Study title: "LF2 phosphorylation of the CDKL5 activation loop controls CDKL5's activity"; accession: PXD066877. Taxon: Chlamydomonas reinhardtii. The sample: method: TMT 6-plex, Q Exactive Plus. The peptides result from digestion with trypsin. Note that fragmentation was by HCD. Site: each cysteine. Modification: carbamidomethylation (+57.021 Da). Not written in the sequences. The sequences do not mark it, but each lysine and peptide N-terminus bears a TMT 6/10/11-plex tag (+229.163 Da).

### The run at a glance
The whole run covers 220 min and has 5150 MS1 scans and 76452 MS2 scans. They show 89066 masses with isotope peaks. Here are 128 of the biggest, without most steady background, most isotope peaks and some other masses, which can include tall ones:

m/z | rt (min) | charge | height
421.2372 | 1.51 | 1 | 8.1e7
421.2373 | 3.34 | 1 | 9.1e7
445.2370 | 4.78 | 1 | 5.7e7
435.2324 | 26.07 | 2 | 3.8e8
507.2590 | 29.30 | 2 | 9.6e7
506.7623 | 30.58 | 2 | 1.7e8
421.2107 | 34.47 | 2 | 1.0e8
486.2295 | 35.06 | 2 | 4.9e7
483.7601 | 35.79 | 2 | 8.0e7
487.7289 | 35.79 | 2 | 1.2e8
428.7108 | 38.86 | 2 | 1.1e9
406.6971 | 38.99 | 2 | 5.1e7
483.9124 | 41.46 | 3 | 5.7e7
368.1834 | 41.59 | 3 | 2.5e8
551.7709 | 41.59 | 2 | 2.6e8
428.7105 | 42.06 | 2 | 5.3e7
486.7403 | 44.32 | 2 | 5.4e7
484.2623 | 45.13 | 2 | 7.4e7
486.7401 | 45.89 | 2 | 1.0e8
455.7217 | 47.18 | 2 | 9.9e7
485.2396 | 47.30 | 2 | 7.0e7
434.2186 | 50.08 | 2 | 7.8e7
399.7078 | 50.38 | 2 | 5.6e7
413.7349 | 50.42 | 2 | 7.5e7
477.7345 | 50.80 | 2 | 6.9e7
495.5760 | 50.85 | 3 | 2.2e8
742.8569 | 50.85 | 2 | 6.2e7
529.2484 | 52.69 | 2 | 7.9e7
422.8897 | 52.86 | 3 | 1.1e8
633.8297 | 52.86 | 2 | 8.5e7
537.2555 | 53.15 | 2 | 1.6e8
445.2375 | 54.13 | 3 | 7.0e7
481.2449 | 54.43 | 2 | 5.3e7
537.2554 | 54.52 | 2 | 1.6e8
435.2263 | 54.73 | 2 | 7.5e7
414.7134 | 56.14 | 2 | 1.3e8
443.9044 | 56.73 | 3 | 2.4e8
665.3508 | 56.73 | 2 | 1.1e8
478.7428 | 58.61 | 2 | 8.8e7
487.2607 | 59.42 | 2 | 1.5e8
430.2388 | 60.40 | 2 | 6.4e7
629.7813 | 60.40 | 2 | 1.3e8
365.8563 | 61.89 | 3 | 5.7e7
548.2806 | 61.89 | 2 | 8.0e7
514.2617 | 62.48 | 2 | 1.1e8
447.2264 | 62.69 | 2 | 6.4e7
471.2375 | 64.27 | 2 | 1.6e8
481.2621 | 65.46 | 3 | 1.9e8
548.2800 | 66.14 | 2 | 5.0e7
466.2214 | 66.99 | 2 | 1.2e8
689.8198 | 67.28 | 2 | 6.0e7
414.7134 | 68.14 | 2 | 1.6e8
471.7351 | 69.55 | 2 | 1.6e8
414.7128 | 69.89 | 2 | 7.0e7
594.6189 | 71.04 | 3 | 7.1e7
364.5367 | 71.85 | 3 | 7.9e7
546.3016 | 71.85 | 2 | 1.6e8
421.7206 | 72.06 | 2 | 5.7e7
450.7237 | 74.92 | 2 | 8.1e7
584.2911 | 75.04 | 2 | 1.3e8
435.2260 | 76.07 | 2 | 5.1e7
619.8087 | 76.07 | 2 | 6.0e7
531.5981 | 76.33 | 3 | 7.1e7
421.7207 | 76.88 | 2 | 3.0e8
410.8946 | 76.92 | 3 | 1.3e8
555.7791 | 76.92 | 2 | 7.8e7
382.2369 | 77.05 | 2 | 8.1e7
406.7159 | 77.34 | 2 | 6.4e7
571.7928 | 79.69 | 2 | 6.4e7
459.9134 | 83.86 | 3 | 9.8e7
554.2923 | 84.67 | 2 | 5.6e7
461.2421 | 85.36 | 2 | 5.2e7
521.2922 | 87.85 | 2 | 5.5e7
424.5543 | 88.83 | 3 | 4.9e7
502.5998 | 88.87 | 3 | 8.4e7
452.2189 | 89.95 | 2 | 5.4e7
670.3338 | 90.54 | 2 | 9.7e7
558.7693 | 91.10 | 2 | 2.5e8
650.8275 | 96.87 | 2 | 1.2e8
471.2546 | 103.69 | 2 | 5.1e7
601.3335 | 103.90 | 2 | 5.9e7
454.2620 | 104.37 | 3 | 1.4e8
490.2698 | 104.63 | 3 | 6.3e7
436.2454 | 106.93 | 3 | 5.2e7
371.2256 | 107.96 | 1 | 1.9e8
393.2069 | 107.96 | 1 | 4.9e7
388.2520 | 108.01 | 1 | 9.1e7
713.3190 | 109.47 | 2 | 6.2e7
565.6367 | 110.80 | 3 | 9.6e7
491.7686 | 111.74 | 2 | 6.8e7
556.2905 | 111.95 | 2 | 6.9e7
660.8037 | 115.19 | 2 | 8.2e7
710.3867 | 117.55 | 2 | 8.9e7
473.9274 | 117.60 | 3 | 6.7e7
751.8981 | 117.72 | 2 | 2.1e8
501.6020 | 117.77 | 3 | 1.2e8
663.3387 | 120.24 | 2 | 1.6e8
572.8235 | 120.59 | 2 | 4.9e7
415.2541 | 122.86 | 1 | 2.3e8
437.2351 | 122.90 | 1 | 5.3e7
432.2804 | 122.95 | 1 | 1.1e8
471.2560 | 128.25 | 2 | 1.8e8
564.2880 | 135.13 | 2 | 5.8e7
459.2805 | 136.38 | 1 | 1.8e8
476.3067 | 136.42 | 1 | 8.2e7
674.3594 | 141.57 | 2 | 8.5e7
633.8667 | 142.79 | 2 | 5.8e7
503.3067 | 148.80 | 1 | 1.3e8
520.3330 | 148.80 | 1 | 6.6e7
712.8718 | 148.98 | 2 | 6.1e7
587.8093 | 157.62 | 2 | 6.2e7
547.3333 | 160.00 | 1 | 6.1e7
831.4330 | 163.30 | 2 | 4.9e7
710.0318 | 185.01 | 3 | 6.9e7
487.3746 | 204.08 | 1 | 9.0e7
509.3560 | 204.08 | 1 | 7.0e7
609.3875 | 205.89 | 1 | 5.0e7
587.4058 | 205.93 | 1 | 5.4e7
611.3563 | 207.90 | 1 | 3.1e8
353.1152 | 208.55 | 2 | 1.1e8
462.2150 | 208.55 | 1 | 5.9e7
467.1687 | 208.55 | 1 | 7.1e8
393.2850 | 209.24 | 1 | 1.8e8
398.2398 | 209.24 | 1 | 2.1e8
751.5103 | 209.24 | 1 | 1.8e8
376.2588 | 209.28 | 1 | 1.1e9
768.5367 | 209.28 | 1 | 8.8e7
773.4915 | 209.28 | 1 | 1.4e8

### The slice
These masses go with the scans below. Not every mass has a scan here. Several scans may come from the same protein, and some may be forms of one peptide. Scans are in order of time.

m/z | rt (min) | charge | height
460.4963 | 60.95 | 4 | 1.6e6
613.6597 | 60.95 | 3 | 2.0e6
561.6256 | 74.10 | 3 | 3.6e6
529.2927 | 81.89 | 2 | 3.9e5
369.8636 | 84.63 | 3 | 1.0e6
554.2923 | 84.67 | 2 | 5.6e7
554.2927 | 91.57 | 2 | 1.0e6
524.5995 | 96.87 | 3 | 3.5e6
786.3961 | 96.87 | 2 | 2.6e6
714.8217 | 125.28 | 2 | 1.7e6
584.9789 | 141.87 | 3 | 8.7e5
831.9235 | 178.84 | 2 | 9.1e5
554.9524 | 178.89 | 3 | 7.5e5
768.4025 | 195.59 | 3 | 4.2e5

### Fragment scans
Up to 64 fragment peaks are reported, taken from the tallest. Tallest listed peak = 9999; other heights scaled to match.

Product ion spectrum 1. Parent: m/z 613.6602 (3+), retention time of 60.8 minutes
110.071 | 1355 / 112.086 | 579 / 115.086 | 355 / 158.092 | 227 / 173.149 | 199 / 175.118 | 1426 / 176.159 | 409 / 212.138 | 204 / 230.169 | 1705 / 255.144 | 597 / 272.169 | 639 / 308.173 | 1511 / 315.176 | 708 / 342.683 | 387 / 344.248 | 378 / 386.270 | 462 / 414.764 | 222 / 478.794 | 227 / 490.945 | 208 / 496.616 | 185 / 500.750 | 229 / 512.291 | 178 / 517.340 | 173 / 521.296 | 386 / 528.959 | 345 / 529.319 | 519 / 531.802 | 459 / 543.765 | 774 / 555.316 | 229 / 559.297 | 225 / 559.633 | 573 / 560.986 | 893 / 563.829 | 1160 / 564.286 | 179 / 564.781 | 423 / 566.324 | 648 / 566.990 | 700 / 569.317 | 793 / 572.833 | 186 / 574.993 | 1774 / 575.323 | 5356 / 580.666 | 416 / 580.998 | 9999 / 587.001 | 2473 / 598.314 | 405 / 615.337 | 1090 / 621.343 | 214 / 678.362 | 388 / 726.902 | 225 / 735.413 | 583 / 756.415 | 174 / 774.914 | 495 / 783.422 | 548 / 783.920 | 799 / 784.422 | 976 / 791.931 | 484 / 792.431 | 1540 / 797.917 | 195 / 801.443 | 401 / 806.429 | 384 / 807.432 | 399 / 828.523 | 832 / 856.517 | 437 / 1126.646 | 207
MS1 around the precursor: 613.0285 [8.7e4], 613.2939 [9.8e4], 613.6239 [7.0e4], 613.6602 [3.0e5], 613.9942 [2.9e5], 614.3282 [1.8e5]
Interpreted peaks:
- 175.118: y1
- 272.169: y2
- 478.794: y6^2
- 529.319: y7^2
- 386.270: b1
- 615.337: b3
- 308.173: b3^2
- 158.092: y1-17
- 255.144: y2-17
- 1126.646: y8-98
- 563.829: y8-98^2
- 621.343: y9-98^2
- 678.362: y10-98^2
- 598.314: b3-17
- 342.683: b4-98^2
- 735.413: b9-98^2
- 580.998: parent-98^3
- 112.086: R-17 immonium
- 230.169: intact tag
Putative peptide: RNDS(+79.97)TAQQKPR [90%]
Source protein: TmcB/TmcC TPR repeats domain-containing protein (CHLRE_01g003950v5, A0A2K3E4X2)

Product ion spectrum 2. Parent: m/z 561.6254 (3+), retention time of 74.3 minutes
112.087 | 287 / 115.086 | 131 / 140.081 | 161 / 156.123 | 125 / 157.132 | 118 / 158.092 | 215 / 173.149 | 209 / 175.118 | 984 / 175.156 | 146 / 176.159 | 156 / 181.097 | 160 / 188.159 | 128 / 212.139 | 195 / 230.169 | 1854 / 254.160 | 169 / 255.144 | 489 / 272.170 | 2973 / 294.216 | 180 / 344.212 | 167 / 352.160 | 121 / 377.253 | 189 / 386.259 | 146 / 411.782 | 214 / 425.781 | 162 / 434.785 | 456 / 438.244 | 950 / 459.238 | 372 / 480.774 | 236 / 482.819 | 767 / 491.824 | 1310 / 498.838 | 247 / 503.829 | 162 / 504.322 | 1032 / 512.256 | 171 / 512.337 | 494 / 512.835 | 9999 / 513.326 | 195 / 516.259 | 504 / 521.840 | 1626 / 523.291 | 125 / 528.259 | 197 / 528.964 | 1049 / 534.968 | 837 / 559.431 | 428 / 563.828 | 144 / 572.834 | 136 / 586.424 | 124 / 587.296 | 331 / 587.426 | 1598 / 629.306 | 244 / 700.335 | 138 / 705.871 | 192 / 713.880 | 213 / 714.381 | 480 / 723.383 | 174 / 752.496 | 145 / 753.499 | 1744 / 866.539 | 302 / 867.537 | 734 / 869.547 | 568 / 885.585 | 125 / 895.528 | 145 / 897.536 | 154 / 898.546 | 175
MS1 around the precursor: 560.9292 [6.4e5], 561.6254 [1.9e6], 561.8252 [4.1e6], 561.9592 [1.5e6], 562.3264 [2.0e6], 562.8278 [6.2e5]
Relative to scan 1, this peptide measures about 156.10 Da lighter. The peaks in common include scan 1's y1 and y2. Shifted by that mass: that scan's b3 to 459.238 (b2 here).
Interpreted peaks:
- 175.118: y1
- 272.170: y2
- 344.212: b1
- 459.238: b2
- 158.092: y1-17
- 254.160: y2-18
- 255.144: y2-17
- 563.828: y8-98^2
- 528.259: b3-98
- 629.306: b4-98
- 700.335: b5-98
- 528.964: parent-98^3
- 112.087: R-17 immonium
- 230.169: intact tag
Putative peptide: NDS(+79.97)TAQQKPR [70%]; else NDST(+79.97)AQQKPR [25%]
Source protein: TmcB/TmcC TPR repeats domain-containing protein (CHLRE_01g003950v5, A0A2K3E4X2)

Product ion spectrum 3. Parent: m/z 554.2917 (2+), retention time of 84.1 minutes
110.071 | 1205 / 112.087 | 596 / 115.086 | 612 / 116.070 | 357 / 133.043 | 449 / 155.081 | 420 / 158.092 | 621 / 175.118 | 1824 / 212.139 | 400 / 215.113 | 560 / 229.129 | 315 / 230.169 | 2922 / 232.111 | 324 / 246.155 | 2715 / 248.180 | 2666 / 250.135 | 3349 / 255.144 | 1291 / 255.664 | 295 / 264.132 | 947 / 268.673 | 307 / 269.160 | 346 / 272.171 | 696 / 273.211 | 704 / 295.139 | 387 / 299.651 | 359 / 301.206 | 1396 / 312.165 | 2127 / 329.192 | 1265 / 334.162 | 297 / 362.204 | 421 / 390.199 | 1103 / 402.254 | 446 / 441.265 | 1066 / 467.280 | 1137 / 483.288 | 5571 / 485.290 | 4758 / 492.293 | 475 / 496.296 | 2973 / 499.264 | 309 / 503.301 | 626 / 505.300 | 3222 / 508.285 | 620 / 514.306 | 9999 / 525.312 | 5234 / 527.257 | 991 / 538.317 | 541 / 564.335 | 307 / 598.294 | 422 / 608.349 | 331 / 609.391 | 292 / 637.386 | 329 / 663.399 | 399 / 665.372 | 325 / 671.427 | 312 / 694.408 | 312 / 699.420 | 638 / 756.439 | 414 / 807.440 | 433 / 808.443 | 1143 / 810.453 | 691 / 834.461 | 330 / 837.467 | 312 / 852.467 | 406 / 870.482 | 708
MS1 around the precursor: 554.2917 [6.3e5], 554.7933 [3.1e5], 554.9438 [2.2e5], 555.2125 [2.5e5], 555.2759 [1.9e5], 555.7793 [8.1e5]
Interpreted peaks:
- 175.118: y1
- 272.171: y2
- 329.192: y3
- 525.312: y5
- 301.206: b1
- 402.254: b2
- 158.092: y1-17
- 255.144: y2-17
- 312.165: y3-17
- 508.285: y5-17
- 608.349: y6-98
- 485.290: b3-98
- 273.211: a1
- 505.300: parent-98^2
- 112.087: R-17 immonium
- 230.169: intact tag
Putative peptide: ATT(+79.97)PVGPR [99%]
Source protein: TmcB/TmcC TPR repeats domain-containing protein (CHLRE_01g003950v5, A0A2K3E4X2)

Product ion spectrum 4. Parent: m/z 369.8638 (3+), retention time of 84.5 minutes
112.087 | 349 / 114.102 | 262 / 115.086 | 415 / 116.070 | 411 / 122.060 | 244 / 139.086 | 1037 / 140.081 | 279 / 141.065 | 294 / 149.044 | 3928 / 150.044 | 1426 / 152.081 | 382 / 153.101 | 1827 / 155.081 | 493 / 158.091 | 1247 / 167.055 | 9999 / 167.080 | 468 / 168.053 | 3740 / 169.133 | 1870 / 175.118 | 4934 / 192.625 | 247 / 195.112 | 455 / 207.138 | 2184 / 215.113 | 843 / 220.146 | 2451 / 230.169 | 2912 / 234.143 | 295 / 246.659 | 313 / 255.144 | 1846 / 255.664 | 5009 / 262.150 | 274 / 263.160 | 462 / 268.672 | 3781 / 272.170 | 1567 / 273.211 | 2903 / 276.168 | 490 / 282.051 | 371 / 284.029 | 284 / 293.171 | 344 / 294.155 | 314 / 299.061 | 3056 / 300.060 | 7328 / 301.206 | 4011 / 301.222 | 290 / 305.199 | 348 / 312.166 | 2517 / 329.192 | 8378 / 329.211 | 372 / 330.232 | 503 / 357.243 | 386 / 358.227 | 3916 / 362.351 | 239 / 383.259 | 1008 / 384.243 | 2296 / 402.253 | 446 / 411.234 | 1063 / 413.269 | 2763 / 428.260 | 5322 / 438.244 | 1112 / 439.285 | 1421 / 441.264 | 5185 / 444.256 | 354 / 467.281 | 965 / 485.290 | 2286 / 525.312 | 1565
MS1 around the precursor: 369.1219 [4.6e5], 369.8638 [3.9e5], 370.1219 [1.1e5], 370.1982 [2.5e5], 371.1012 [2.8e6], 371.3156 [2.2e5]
The same neutral mass as scan 3, at another charge and at about the same time. Recurring here: that scan's b1, b2, y1, y2, y3 and y5.
Interpreted peaks:
- 175.118: y1
- 272.170: y2
- 329.192: y3
- 428.260: y4
- 525.312: y5
- 263.160: y5^2
- 301.206: b1
- 402.253: b2
- 158.091: y1-17
- 255.144: y2-17
- 312.166: y3-17
- 411.234: y4-17
- 384.243: b2-18
- 485.290: b3-98
- 273.211: a1
- 112.087: R-17 immonium
- 230.169: intact tag
Putative peptide: ATT(+79.97)PVGPR [95%]
Source protein: TmcB/TmcC TPR repeats domain-containing protein (CHLRE_01g003950v5, A0A2K3E4X2)

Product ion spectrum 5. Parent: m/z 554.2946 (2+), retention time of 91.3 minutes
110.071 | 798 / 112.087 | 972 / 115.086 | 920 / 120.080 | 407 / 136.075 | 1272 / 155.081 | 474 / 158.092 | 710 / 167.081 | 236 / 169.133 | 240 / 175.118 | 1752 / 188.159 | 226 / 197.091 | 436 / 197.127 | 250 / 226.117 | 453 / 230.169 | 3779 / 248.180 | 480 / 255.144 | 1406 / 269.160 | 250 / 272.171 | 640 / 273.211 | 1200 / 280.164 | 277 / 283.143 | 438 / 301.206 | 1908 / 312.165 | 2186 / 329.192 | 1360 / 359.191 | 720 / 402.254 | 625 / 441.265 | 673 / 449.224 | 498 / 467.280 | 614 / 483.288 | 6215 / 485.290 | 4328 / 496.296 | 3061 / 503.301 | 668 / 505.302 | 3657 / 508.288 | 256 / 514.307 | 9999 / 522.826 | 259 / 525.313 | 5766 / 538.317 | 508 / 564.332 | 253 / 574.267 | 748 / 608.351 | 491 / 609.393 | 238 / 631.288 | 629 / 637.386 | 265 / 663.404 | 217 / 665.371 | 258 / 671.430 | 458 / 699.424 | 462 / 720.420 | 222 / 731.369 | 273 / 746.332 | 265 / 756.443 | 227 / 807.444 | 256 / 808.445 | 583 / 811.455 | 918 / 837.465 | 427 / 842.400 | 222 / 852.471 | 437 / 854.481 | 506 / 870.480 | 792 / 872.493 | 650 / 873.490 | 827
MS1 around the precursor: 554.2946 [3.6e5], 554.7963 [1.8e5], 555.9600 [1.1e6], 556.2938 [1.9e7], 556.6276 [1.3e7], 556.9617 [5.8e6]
The same neutral mass as scan 4, in a different charge state, but 7 min later. Shared peaks include that scan's b1, b2, y1, y2, y3 and y5.
Interpreted peaks:
- 175.118: y1
- 272.171: y2
- 329.192: y3
- 525.313: y5
- 301.206: b1
- 402.254: b2
- 158.092: y1-17
- 255.144: y2-17
- 312.165: y3-17
- 508.288: y5-17
- 608.351: y6-98
- 485.290: b3-98
- 273.211: a1
- 505.302: parent-98^2
- 112.087: R-17 immonium
- 230.169: intact tag
Putative peptide: ATT(+79.97)PVGPR [99%]
Source protein: TmcB/TmcC TPR repeats domain-containing protein (CHLRE_01g003950v5, A0A2K3E4X2)

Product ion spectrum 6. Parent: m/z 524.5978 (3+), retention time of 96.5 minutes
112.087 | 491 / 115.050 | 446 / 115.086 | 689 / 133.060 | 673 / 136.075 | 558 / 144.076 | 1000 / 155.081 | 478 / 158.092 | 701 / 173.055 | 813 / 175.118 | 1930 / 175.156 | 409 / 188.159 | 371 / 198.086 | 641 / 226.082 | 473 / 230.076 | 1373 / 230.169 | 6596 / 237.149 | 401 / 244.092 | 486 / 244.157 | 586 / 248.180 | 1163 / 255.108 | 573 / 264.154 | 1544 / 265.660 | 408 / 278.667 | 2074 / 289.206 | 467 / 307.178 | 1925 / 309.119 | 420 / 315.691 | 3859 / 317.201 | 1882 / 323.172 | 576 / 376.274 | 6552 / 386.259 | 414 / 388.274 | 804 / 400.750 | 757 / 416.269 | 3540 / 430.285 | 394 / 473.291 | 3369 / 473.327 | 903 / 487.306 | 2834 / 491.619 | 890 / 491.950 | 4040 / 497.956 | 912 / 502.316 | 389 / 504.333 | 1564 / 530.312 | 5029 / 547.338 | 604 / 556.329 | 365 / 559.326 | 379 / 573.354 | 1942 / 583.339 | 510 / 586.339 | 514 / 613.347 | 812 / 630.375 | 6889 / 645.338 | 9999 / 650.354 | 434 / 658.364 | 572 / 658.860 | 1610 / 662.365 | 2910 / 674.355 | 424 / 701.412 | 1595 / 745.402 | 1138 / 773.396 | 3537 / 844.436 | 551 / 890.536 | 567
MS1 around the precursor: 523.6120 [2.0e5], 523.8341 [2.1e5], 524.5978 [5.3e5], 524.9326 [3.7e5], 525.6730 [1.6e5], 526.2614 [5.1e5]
Interpreted peaks:
- 376.274: y1
- 504.333: y2
- 317.201: b1
- 416.269: b2
- 473.291: b3
- 530.312: b4
- 645.338: b5
- 773.396: b6
- 844.436: b7
- 487.306: y2-17
- 244.157: y2-17^2
- 573.354: y3-98
- 630.375: y4-98
- 315.691: y4-98^2
- 701.412: y5-98
- 289.206: a1
- 388.274: a2
- 502.316: a4
- 745.402: a6
- 115.050: internal GG
- 173.055: internal GD
- 230.076: internal GGD
- 244.092: internal DQ
- 230.169: intact tag
Putative peptide: SVGGDQAGS(+79.97)QK [99%]
Source protein: TmcB/TmcC TPR repeats domain-containing protein (CHLRE_01g003950v5, A0A2K3E4X2)

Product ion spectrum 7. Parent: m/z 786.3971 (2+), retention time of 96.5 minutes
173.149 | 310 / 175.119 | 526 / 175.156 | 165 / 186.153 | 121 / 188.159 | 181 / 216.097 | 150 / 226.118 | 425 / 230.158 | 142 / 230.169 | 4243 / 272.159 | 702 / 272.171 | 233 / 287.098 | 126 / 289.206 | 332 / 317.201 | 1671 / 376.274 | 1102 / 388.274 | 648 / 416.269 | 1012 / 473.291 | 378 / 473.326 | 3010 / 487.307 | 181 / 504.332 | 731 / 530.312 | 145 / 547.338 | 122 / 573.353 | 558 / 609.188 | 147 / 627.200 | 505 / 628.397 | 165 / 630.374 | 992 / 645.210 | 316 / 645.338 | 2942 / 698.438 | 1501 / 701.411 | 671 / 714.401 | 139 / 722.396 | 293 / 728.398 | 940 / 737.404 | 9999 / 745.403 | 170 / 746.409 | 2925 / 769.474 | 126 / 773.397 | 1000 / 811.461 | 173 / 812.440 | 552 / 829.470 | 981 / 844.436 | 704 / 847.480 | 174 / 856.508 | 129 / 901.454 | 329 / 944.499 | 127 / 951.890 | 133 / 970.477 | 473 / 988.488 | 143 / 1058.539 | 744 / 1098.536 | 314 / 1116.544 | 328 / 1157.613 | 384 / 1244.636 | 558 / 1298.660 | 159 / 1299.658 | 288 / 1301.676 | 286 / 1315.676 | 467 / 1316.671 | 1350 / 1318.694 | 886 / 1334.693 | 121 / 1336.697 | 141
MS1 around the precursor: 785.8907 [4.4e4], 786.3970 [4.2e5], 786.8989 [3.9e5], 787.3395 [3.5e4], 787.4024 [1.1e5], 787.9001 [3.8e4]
The same neutral mass as scan 6, in a different charge state and at about the same time. Shared peaks include that scan's b2, b3, b4, b5, b6, b7, y1 and y2.
Interpreted peaks:
- 376.274: y1
- 504.332: y2
- 317.201: b1
- 416.269: b2
- 473.291: b3
- 530.312: b4
- 645.338: b5
- 773.397: b6
- 844.436: b7
- 901.454: b8
- 487.307: y2-17
- 573.353: y3-98
- 630.374: y4-98
- 701.411: y5-98
- 829.470: y6-98
- 944.499: y7-98
- 1058.539: y9-98
- 1157.613: y10-98
- 970.477: b9-98
- 1098.536: b10-98
- 289.206: a1
- 388.274: a2
- 745.403: a6
- 737.404: parent-98^2
- 230.169: intact tag
Putative peptide: SVGGDQAGS(+79.97)QK [99%]
Source protein: TmcB/TmcC TPR repeats domain-containing protein (CHLRE_01g003950v5, A0A2K3E4X2)

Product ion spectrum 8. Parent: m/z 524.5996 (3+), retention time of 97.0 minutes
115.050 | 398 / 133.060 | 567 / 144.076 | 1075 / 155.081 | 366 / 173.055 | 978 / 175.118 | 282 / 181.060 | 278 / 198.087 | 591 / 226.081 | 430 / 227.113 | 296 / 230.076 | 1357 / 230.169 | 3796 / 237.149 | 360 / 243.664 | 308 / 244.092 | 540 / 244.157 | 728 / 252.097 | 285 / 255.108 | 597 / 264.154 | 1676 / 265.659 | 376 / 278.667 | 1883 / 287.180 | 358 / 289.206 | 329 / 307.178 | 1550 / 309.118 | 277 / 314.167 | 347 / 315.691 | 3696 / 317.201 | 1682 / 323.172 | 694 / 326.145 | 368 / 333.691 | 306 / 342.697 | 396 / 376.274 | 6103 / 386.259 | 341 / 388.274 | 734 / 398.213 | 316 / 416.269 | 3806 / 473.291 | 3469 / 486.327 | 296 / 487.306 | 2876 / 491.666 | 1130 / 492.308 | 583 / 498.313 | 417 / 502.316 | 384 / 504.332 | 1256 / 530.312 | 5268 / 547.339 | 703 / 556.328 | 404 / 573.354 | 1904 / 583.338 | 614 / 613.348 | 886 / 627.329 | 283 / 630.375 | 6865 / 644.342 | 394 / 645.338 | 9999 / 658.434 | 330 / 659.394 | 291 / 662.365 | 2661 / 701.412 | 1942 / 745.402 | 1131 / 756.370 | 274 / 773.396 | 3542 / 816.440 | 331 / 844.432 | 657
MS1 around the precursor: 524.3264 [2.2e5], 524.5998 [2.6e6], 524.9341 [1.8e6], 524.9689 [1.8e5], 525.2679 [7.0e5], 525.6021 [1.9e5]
The same neutral mass as scan 7, in a different charge state. Recurring here: scan 7's b2, b3, b4, b5, b6, b7, y1 and y2.
Interpreted peaks:
- 376.274: y1
- 504.332: y2
- 317.201: b1
- 416.269: b2
- 473.291: b3
- 530.312: b4
- 645.338: b5
- 773.396: b6
- 844.432: b7
- 487.306: y2-17
- 244.157: y2-17^2
- 573.354: y3-98
- 287.180: y3-98^2
- 630.375: y4-98
- 315.691: y4-98^2
- 701.412: y5-98
- 627.329: b5-18
- 756.370: b6-17
- 289.206: a1
- 388.274: a2
- 502.316: a4
- 745.402: a6
- 816.440: a7
- 115.050: internal GG
- 173.055: internal GD
- 230.076: internal GGD
- 244.092: internal DQ
- 230.169: intact tag
Putative peptide: SVGGDQAGS(+79.97)QK [99%]
Source protein: TmcB/TmcC TPR repeats domain-containing protein (CHLRE_01g003950v5, A0A2K3E4X2)

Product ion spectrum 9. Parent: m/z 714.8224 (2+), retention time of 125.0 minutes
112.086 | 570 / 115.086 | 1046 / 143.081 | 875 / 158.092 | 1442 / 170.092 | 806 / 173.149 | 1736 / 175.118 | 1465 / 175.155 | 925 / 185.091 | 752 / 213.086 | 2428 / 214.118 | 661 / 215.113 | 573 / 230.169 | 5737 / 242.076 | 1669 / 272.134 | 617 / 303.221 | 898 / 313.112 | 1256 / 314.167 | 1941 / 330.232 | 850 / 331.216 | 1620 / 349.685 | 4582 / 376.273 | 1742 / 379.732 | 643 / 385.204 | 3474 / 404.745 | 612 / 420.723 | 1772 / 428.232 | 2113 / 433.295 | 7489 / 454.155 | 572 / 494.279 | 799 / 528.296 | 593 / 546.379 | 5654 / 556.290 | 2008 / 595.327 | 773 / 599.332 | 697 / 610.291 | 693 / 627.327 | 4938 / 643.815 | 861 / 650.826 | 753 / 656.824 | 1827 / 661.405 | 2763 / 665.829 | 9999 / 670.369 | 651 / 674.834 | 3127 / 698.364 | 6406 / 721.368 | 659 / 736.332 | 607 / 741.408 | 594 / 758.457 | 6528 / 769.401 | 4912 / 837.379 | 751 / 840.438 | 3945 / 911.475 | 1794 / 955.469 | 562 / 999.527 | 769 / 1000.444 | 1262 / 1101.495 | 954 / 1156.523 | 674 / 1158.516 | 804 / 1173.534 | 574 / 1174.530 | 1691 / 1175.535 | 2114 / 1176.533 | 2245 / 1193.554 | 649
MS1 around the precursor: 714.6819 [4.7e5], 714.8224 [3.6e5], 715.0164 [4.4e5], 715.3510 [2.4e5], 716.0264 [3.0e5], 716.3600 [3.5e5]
Interpreted peaks:
- 175.118: y1
- 610.291: y6
- 331.216: b1
- 494.279: b2
- 595.327: b3
- 158.092: y1-17
- 215.113: y2-17
- 272.134: y3-17
- 736.332: y8-98
- 837.379: y9-98
- 1000.444: y10-98
- 721.368: b5-98
- 955.469: b7-98
- 303.221: a1
- 665.829: parent-98^2
- 112.086: R-17 immonium
- 230.169: intact tag
Putative peptide: TYTGS(+79.97)FSSGGR [95%]
Source protein: TmcB/TmcC TPR repeats domain-containing protein (CHLRE_01g003950v5, A0A2K3E4X2)

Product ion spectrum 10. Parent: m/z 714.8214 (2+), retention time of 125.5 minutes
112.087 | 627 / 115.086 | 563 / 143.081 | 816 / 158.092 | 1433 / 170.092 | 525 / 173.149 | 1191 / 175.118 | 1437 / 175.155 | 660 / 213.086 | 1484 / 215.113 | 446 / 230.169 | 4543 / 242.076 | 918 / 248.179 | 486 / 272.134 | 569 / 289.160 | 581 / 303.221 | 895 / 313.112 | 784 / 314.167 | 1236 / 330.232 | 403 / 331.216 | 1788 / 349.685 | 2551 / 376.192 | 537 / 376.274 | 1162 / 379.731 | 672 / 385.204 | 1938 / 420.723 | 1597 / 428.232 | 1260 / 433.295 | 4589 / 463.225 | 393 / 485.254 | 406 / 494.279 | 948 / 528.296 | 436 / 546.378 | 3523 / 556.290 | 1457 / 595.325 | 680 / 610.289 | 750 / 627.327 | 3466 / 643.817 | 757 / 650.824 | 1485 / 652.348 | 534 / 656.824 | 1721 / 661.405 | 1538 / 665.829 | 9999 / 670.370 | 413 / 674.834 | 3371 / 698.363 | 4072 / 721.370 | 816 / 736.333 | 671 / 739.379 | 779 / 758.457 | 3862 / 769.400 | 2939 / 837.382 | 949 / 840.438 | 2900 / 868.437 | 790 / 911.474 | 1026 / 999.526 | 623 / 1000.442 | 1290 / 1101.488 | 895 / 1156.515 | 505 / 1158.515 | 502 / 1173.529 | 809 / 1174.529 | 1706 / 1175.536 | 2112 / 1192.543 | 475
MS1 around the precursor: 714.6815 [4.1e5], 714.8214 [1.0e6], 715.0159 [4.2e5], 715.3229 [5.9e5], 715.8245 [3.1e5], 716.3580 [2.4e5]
Same precursor as scan 9. Recurring here: that scan's b1, b2, b3, y1 and y6.
Interpreted peaks:
- 175.118: y1
- 289.160: y3
- 376.192: y4
- 463.225: y5
- 610.289: y6
- 331.216: b1
- 494.279: b2
- 595.325: b3
- 652.348: b4
- 158.092: y1-17
- 215.113: y2-17
- 272.134: y3-17
- 736.333: y8-98
- 837.382: y9-98
- 1000.442: y10-98
- 721.370: b5-98
- 868.437: b6-98
- 303.221: a1
- 665.829: parent-98^2
- 112.087: R-17 immonium
- 230.169: intact tag
Putative peptide: TYTGS(+79.97)FSSGGR [90%]; else TYTGSFS(+79.97)SGGR [10%]
Source protein: TmcB/TmcC TPR repeats domain-containing protein (CHLRE_01g003950v5, A0A2K3E4X2)

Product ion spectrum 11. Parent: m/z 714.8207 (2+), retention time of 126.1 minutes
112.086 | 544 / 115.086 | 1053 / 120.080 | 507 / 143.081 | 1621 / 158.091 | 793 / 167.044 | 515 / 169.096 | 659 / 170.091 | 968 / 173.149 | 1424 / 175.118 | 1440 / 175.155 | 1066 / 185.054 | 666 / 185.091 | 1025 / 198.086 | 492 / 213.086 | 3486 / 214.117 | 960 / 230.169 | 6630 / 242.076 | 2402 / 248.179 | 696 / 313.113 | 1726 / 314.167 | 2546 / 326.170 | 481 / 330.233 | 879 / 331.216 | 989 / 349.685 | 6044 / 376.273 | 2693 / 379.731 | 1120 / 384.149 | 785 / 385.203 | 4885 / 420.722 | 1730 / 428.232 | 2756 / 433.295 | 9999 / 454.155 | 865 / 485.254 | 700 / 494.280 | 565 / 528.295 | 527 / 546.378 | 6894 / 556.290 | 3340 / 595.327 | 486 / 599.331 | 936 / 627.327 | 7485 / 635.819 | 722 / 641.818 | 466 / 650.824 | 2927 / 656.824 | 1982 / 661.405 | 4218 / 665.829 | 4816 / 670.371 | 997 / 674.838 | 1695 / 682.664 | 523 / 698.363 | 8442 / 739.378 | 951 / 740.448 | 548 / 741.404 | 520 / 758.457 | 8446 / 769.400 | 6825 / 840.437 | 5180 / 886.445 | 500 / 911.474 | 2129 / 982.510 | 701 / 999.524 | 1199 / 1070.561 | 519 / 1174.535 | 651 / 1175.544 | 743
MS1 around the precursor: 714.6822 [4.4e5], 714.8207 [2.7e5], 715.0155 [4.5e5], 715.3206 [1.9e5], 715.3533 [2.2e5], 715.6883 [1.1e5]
Interpreted peaks:
- 175.118: y1
- 331.216: b1
- 494.280: b2
- 595.327: b3
- 739.378: b5
- 886.445: b6
- 158.091: y1-17
- 665.829: parent-98^2
- 112.086: R-17 immonium
- 120.080: F immonium
- 230.169: intact tag
Putative peptide: TYTGSFSS(+79.97)GGR [45%]; else TYTGSFS(+79.97)SGGR [45%]
Source protein: TmcB/TmcC TPR repeats domain-containing protein (CHLRE_01g003950v5, A0A2K3E4X2)

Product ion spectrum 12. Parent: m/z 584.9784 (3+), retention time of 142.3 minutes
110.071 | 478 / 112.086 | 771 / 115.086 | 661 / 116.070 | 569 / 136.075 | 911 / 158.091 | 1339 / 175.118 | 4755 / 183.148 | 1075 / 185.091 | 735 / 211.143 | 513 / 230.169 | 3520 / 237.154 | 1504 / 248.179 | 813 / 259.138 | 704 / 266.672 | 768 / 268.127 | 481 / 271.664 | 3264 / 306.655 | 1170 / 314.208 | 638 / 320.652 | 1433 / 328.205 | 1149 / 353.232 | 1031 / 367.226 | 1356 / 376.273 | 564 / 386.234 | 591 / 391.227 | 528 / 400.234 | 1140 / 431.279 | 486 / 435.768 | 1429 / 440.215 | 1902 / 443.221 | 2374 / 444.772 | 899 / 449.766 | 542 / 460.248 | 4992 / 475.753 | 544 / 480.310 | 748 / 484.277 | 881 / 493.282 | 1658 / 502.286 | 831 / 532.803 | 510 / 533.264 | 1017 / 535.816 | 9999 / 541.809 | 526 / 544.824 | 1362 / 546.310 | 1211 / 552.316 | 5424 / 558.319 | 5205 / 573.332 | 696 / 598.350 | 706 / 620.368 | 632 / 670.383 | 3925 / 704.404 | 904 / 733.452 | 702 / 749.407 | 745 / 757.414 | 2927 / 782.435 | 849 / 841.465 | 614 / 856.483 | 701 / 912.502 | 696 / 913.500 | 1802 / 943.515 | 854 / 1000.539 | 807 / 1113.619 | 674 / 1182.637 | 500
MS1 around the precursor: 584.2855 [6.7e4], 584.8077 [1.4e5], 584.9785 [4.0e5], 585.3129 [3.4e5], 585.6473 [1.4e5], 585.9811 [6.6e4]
Interpreted peaks:
- 175.118: y1
- 460.248: y4
- 573.332: y5
- 670.383: y6
- 757.414: y7
- 856.483: y8
- 943.515: y9
- 1000.539: y10
- 1113.619: y11
- 237.154: b2^2
- 320.652: b3^2
- 158.091: y1-17
- 259.138: y2-17
- 443.221: y4-17
- 1182.637: y12-98
- 271.664: b3-98^2
- 328.205: b4-98^2
- 400.234: b6-98^2
- 440.215: b6-18^2
- 449.766: b7-98^2
- 493.282: b8-98^2
- 533.264: b8-18^2
- 541.809: b9-98^2
- 598.350: b10-98^2
- 552.316: parent-98^3
- 183.148: internal PL-28
- 185.091: internal SP
- 211.143: internal PL
- 112.086: R-17 immonium
- 230.169: intact tag
Putative peptide: SRS(+79.97)LGSVSPLPSTR [95%]
Source protein: TmcB/TmcC TPR repeats domain-containing protein (CHLRE_01g003950v5, A0A2K3E4X2)

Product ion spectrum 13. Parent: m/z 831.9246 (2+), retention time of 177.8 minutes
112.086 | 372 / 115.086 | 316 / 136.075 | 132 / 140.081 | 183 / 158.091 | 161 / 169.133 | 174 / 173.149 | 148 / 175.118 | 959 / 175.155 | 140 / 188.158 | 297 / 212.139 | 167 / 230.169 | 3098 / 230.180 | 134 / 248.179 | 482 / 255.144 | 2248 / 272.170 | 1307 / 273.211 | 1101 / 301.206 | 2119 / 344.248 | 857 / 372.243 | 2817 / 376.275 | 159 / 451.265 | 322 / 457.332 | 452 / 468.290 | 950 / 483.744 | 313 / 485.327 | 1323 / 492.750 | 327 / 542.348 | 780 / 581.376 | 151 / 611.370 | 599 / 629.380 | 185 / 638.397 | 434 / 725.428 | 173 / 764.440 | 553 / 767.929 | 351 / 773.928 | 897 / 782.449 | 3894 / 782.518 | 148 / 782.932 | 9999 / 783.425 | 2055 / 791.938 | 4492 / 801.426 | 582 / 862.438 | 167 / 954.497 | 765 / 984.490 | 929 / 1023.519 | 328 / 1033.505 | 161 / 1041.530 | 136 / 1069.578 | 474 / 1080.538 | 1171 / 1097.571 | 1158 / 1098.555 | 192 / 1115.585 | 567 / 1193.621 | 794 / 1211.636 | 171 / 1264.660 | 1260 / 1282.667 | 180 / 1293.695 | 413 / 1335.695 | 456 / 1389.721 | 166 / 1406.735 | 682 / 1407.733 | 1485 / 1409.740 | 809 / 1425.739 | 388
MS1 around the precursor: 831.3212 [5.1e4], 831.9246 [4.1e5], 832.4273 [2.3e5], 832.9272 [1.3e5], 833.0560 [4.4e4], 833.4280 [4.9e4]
Interpreted peaks:
- 175.118: y1
- 272.170: y2
- 468.290: y4
- 581.376: y5
- 638.397: y6
- 725.428: y7
- 782.449: y8
- 954.497: y10
- 301.206: b1
- 372.243: b2
- 485.327: b3
- 542.348: b4
- 158.091: y1-17
- 255.144: y2-17
- 451.265: y4-17
- 764.440: y8-18
- 1023.519: y11-98
- 1080.538: y12-98
- 1193.621: y13-98
- 1264.660: y14-98
- 611.370: b5-98
- 783.425: b7-98
- 984.490: b10-98
- 1097.571: b11-98
- 1293.695: b13-98
- 273.211: a1
- 344.248: a2
- 457.332: a3
- 782.932: parent-98^2
- 112.086: R-17 immonium
- 230.169: intact tag
Putative peptide: AALGS(+79.97)GDGSGLPVPR [99%]
Source protein: TmcB/TmcC TPR repeats domain-containing protein (CHLRE_01g003950v5, A0A2K3E4X2)

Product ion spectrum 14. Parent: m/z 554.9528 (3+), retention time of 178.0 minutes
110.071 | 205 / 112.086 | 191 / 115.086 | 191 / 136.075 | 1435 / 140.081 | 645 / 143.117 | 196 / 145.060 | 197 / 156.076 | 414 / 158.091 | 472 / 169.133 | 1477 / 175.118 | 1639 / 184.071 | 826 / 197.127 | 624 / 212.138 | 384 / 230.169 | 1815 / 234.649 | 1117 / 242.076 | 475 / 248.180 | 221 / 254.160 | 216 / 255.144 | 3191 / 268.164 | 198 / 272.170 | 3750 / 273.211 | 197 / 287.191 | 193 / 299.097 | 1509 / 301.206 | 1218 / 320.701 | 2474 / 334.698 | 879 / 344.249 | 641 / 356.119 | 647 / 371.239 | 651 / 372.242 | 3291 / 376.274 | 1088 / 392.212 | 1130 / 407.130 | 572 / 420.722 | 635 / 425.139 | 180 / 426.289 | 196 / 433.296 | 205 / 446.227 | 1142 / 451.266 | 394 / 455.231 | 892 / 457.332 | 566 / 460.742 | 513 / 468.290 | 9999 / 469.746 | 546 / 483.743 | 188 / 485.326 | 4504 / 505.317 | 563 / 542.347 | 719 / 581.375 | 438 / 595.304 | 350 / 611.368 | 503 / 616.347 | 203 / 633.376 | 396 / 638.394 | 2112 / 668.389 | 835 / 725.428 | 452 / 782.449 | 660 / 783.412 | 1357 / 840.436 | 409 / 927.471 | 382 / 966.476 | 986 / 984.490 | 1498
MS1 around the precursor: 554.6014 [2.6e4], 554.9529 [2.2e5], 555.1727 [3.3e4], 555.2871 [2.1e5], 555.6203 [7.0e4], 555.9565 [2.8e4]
The same neutral mass as scan 13, in a different charge state and at about the same time. Recurring here: scan 13's b4, y1, y2, y4, y5, y6, y7 and y8.
Interpreted peaks:
- 175.118: y1
- 272.170: y2
- 371.239: y3
- 468.290: y4
- 234.649: y4^2
- 581.375: y5
- 638.394: y6
- 725.428: y7
- 782.449: y8
- 301.206: b1
- 372.242: b2
- 485.326: b3
- 542.347: b4
- 158.091: y1-17
- 254.160: y2-18
- 255.144: y2-17
- 451.266: y4-17
- 611.368: b5-98
- 668.389: b6-98
- 783.412: b7-98
- 840.436: b8-98
- 927.471: b9-98
- 984.490: b10-98
- 273.211: a1
- 344.249: a2
- 457.332: a3
- 145.060: internal GS
- 169.133: internal PV-28
- 197.127: internal PV
- 268.164: internal GLP
- 112.086: R-17 immonium
- 230.169: intact tag
Putative peptide: AALGS(+79.97)GDGSGLPVPR [99%]
Source protein: TmcB/TmcC TPR repeats domain-containing protein (CHLRE_01g003950v5, A0A2K3E4X2)

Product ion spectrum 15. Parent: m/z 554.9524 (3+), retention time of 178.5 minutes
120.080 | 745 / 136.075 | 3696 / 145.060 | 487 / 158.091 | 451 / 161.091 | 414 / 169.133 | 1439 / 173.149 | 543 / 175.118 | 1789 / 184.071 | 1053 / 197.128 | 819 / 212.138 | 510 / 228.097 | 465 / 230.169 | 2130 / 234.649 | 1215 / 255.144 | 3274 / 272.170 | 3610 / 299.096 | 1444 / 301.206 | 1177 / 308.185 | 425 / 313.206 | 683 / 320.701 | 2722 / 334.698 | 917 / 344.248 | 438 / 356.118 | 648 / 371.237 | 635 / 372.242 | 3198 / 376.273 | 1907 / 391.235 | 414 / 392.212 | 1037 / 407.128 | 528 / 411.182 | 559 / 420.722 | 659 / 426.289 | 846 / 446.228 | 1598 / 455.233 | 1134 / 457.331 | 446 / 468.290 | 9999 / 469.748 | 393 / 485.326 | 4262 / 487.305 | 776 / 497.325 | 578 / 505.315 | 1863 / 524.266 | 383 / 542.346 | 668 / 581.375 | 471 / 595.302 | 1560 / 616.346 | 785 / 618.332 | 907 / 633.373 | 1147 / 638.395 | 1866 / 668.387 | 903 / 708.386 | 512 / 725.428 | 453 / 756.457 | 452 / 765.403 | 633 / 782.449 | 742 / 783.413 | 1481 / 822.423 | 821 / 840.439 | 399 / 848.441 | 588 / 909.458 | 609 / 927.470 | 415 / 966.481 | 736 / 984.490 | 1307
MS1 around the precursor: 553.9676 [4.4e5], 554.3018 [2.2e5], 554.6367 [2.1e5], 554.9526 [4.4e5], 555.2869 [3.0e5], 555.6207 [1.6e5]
The same neutral mass as scan 13, at another charge. Recurring here: scan 13's b4, y1, y2, y4, y5, y6, y7 and y8.
Interpreted peaks:
- 175.118: y1
- 272.170: y2
- 371.237: y3
- 468.290: y4
- 234.649: y4^2
- 581.375: y5
- 638.395: y6
- 725.428: y7
- 782.449: y8
- 301.206: b1
- 372.242: b2
- 485.326: b3
- 542.346: b4
- 158.091: y1-17
- 255.144: y2-17
- 668.387: b6-98
- 783.413: b7-98
- 840.439: b8-98
- 927.470: b9-98
- 984.490: b10-98
- 344.248: a2
- 457.331: a3
- 145.060: internal GS
- 169.133: internal PV-28
- 197.128: internal PV
- 230.169: intact tag
Putative peptide: AALGS(+79.97)GDGSGLPVPR [99%]
Source protein: TmcB/TmcC TPR repeats domain-containing protein (CHLRE_01g003950v5, A0A2K3E4X2)

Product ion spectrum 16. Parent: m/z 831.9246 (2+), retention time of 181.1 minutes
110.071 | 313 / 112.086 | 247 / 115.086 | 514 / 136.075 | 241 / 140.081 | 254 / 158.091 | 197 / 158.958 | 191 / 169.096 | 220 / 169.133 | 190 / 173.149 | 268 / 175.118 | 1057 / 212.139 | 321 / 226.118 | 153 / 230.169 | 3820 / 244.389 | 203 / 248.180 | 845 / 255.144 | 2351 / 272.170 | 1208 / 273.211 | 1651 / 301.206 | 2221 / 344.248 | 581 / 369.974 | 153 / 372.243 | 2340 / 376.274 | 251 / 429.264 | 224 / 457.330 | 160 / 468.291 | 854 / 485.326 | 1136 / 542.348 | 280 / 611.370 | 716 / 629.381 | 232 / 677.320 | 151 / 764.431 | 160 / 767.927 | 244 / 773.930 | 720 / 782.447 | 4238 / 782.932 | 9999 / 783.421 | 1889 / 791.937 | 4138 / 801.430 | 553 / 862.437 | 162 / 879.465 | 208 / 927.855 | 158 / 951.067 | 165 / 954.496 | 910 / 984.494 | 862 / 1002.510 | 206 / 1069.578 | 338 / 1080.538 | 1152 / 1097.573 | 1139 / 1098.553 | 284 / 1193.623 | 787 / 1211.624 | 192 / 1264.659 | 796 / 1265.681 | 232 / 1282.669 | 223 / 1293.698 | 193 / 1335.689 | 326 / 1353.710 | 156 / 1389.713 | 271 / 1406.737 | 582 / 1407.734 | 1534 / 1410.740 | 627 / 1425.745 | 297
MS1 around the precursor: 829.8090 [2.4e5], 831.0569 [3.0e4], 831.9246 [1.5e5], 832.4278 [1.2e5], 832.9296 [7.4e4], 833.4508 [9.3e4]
The same precursor as scan 13, but 3 min later. The peaks in common include that scan's b2, b3, b4, y1, y2, y4, y8 and y10.
Interpreted peaks:
- 175.118: y1
- 272.170: y2
- 468.291: y4
- 782.447: y8
- 954.496: y10
- 301.206: b1
- 372.243: b2
- 485.326: b3
- 542.348: b4
- 158.091: y1-17
- 255.144: y2-17
- 764.431: y8-18
- 879.465: y9-18
- 1080.538: y12-98
- 1193.623: y13-98
- 1264.659: y14-98
- 611.370: b5-98
- 783.421: b7-98
- 984.494: b10-98
- 1097.573: b11-98
- 1293.698: b13-98
- 273.211: a1
- 344.248: a2
- 457.330: a3
- 782.932: parent-98^2
- 112.086: R-17 immonium
- 230.169: intact tag
Putative peptide: AALGS(+79.97)GDGSGLPVPR [98%]
Source protein: TmcB/TmcC TPR repeats domain-containing protein (CHLRE_01g003950v5, A0A2K3E4X2)

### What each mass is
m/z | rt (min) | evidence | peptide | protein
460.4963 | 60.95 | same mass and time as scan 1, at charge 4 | RNDS(+79.97)TAQQKPR | TmcB/TmcC TPR repeats domain-containing protein (A0A2K3E4X2)
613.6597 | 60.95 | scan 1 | RNDS(+79.97)TAQQKPR | TmcB/TmcC TPR repeats domain-containing protein (A0A2K3E4X2)
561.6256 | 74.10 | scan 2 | NDS(+79.97)TAQQKPR (site uncertain) | TmcB/TmcC TPR repeats domain-containing protein (A0A2K3E4X2)
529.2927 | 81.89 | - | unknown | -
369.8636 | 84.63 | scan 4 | ATT(+79.97)PVGPR | TmcB/TmcC TPR repeats domain-containing protein (A0A2K3E4X2)
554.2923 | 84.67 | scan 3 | ATT(+79.97)PVGPR | TmcB/TmcC TPR repeats domain-containing protein (A0A2K3E4X2)
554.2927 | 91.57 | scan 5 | ATT(+79.97)PVGPR | TmcB/TmcC TPR repeats domain-containing protein (A0A2K3E4X2)
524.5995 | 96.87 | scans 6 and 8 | SVGGDQAGS(+79.97)QK | TmcB/TmcC TPR repeats domain-containing protein (A0A2K3E4X2)
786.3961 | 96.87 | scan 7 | SVGGDQAGS(+79.97)QK | TmcB/TmcC TPR repeats domain-containing protein (A0A2K3E4X2)
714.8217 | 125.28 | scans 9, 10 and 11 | TYTGS(+79.97)FSSGGR | TmcB/TmcC TPR repeats domain-containing protein (A0A2K3E4X2)
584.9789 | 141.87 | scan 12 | SRS(+79.97)LGSVSPLPSTR | TmcB/TmcC TPR repeats domain-containing protein (A0A2K3E4X2)
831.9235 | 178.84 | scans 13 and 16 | AALGS(+79.97)GDGSGLPVPR | TmcB/TmcC TPR repeats domain-containing protein (A0A2K3E4X2)
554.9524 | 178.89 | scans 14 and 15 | AALGS(+79.97)GDGSGLPVPR | TmcB/TmcC TPR repeats domain-containing protein (A0A2K3E4X2)
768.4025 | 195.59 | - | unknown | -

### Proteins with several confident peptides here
- Scans 1, 2, 3, 4, 5, 6, 7, 8, 9, 10, 11, 12, 13, 14, 15 and 16: 7 peptides of TmcB/TmcC TPR repeats domain-containing protein (CHLRE_01g003950v5, A0A2K3E4X2). These scans cover residues 1111-1118, 1406-1416, 1474-1499, 2081-2091 and 2110-2123 of its 2513 residues.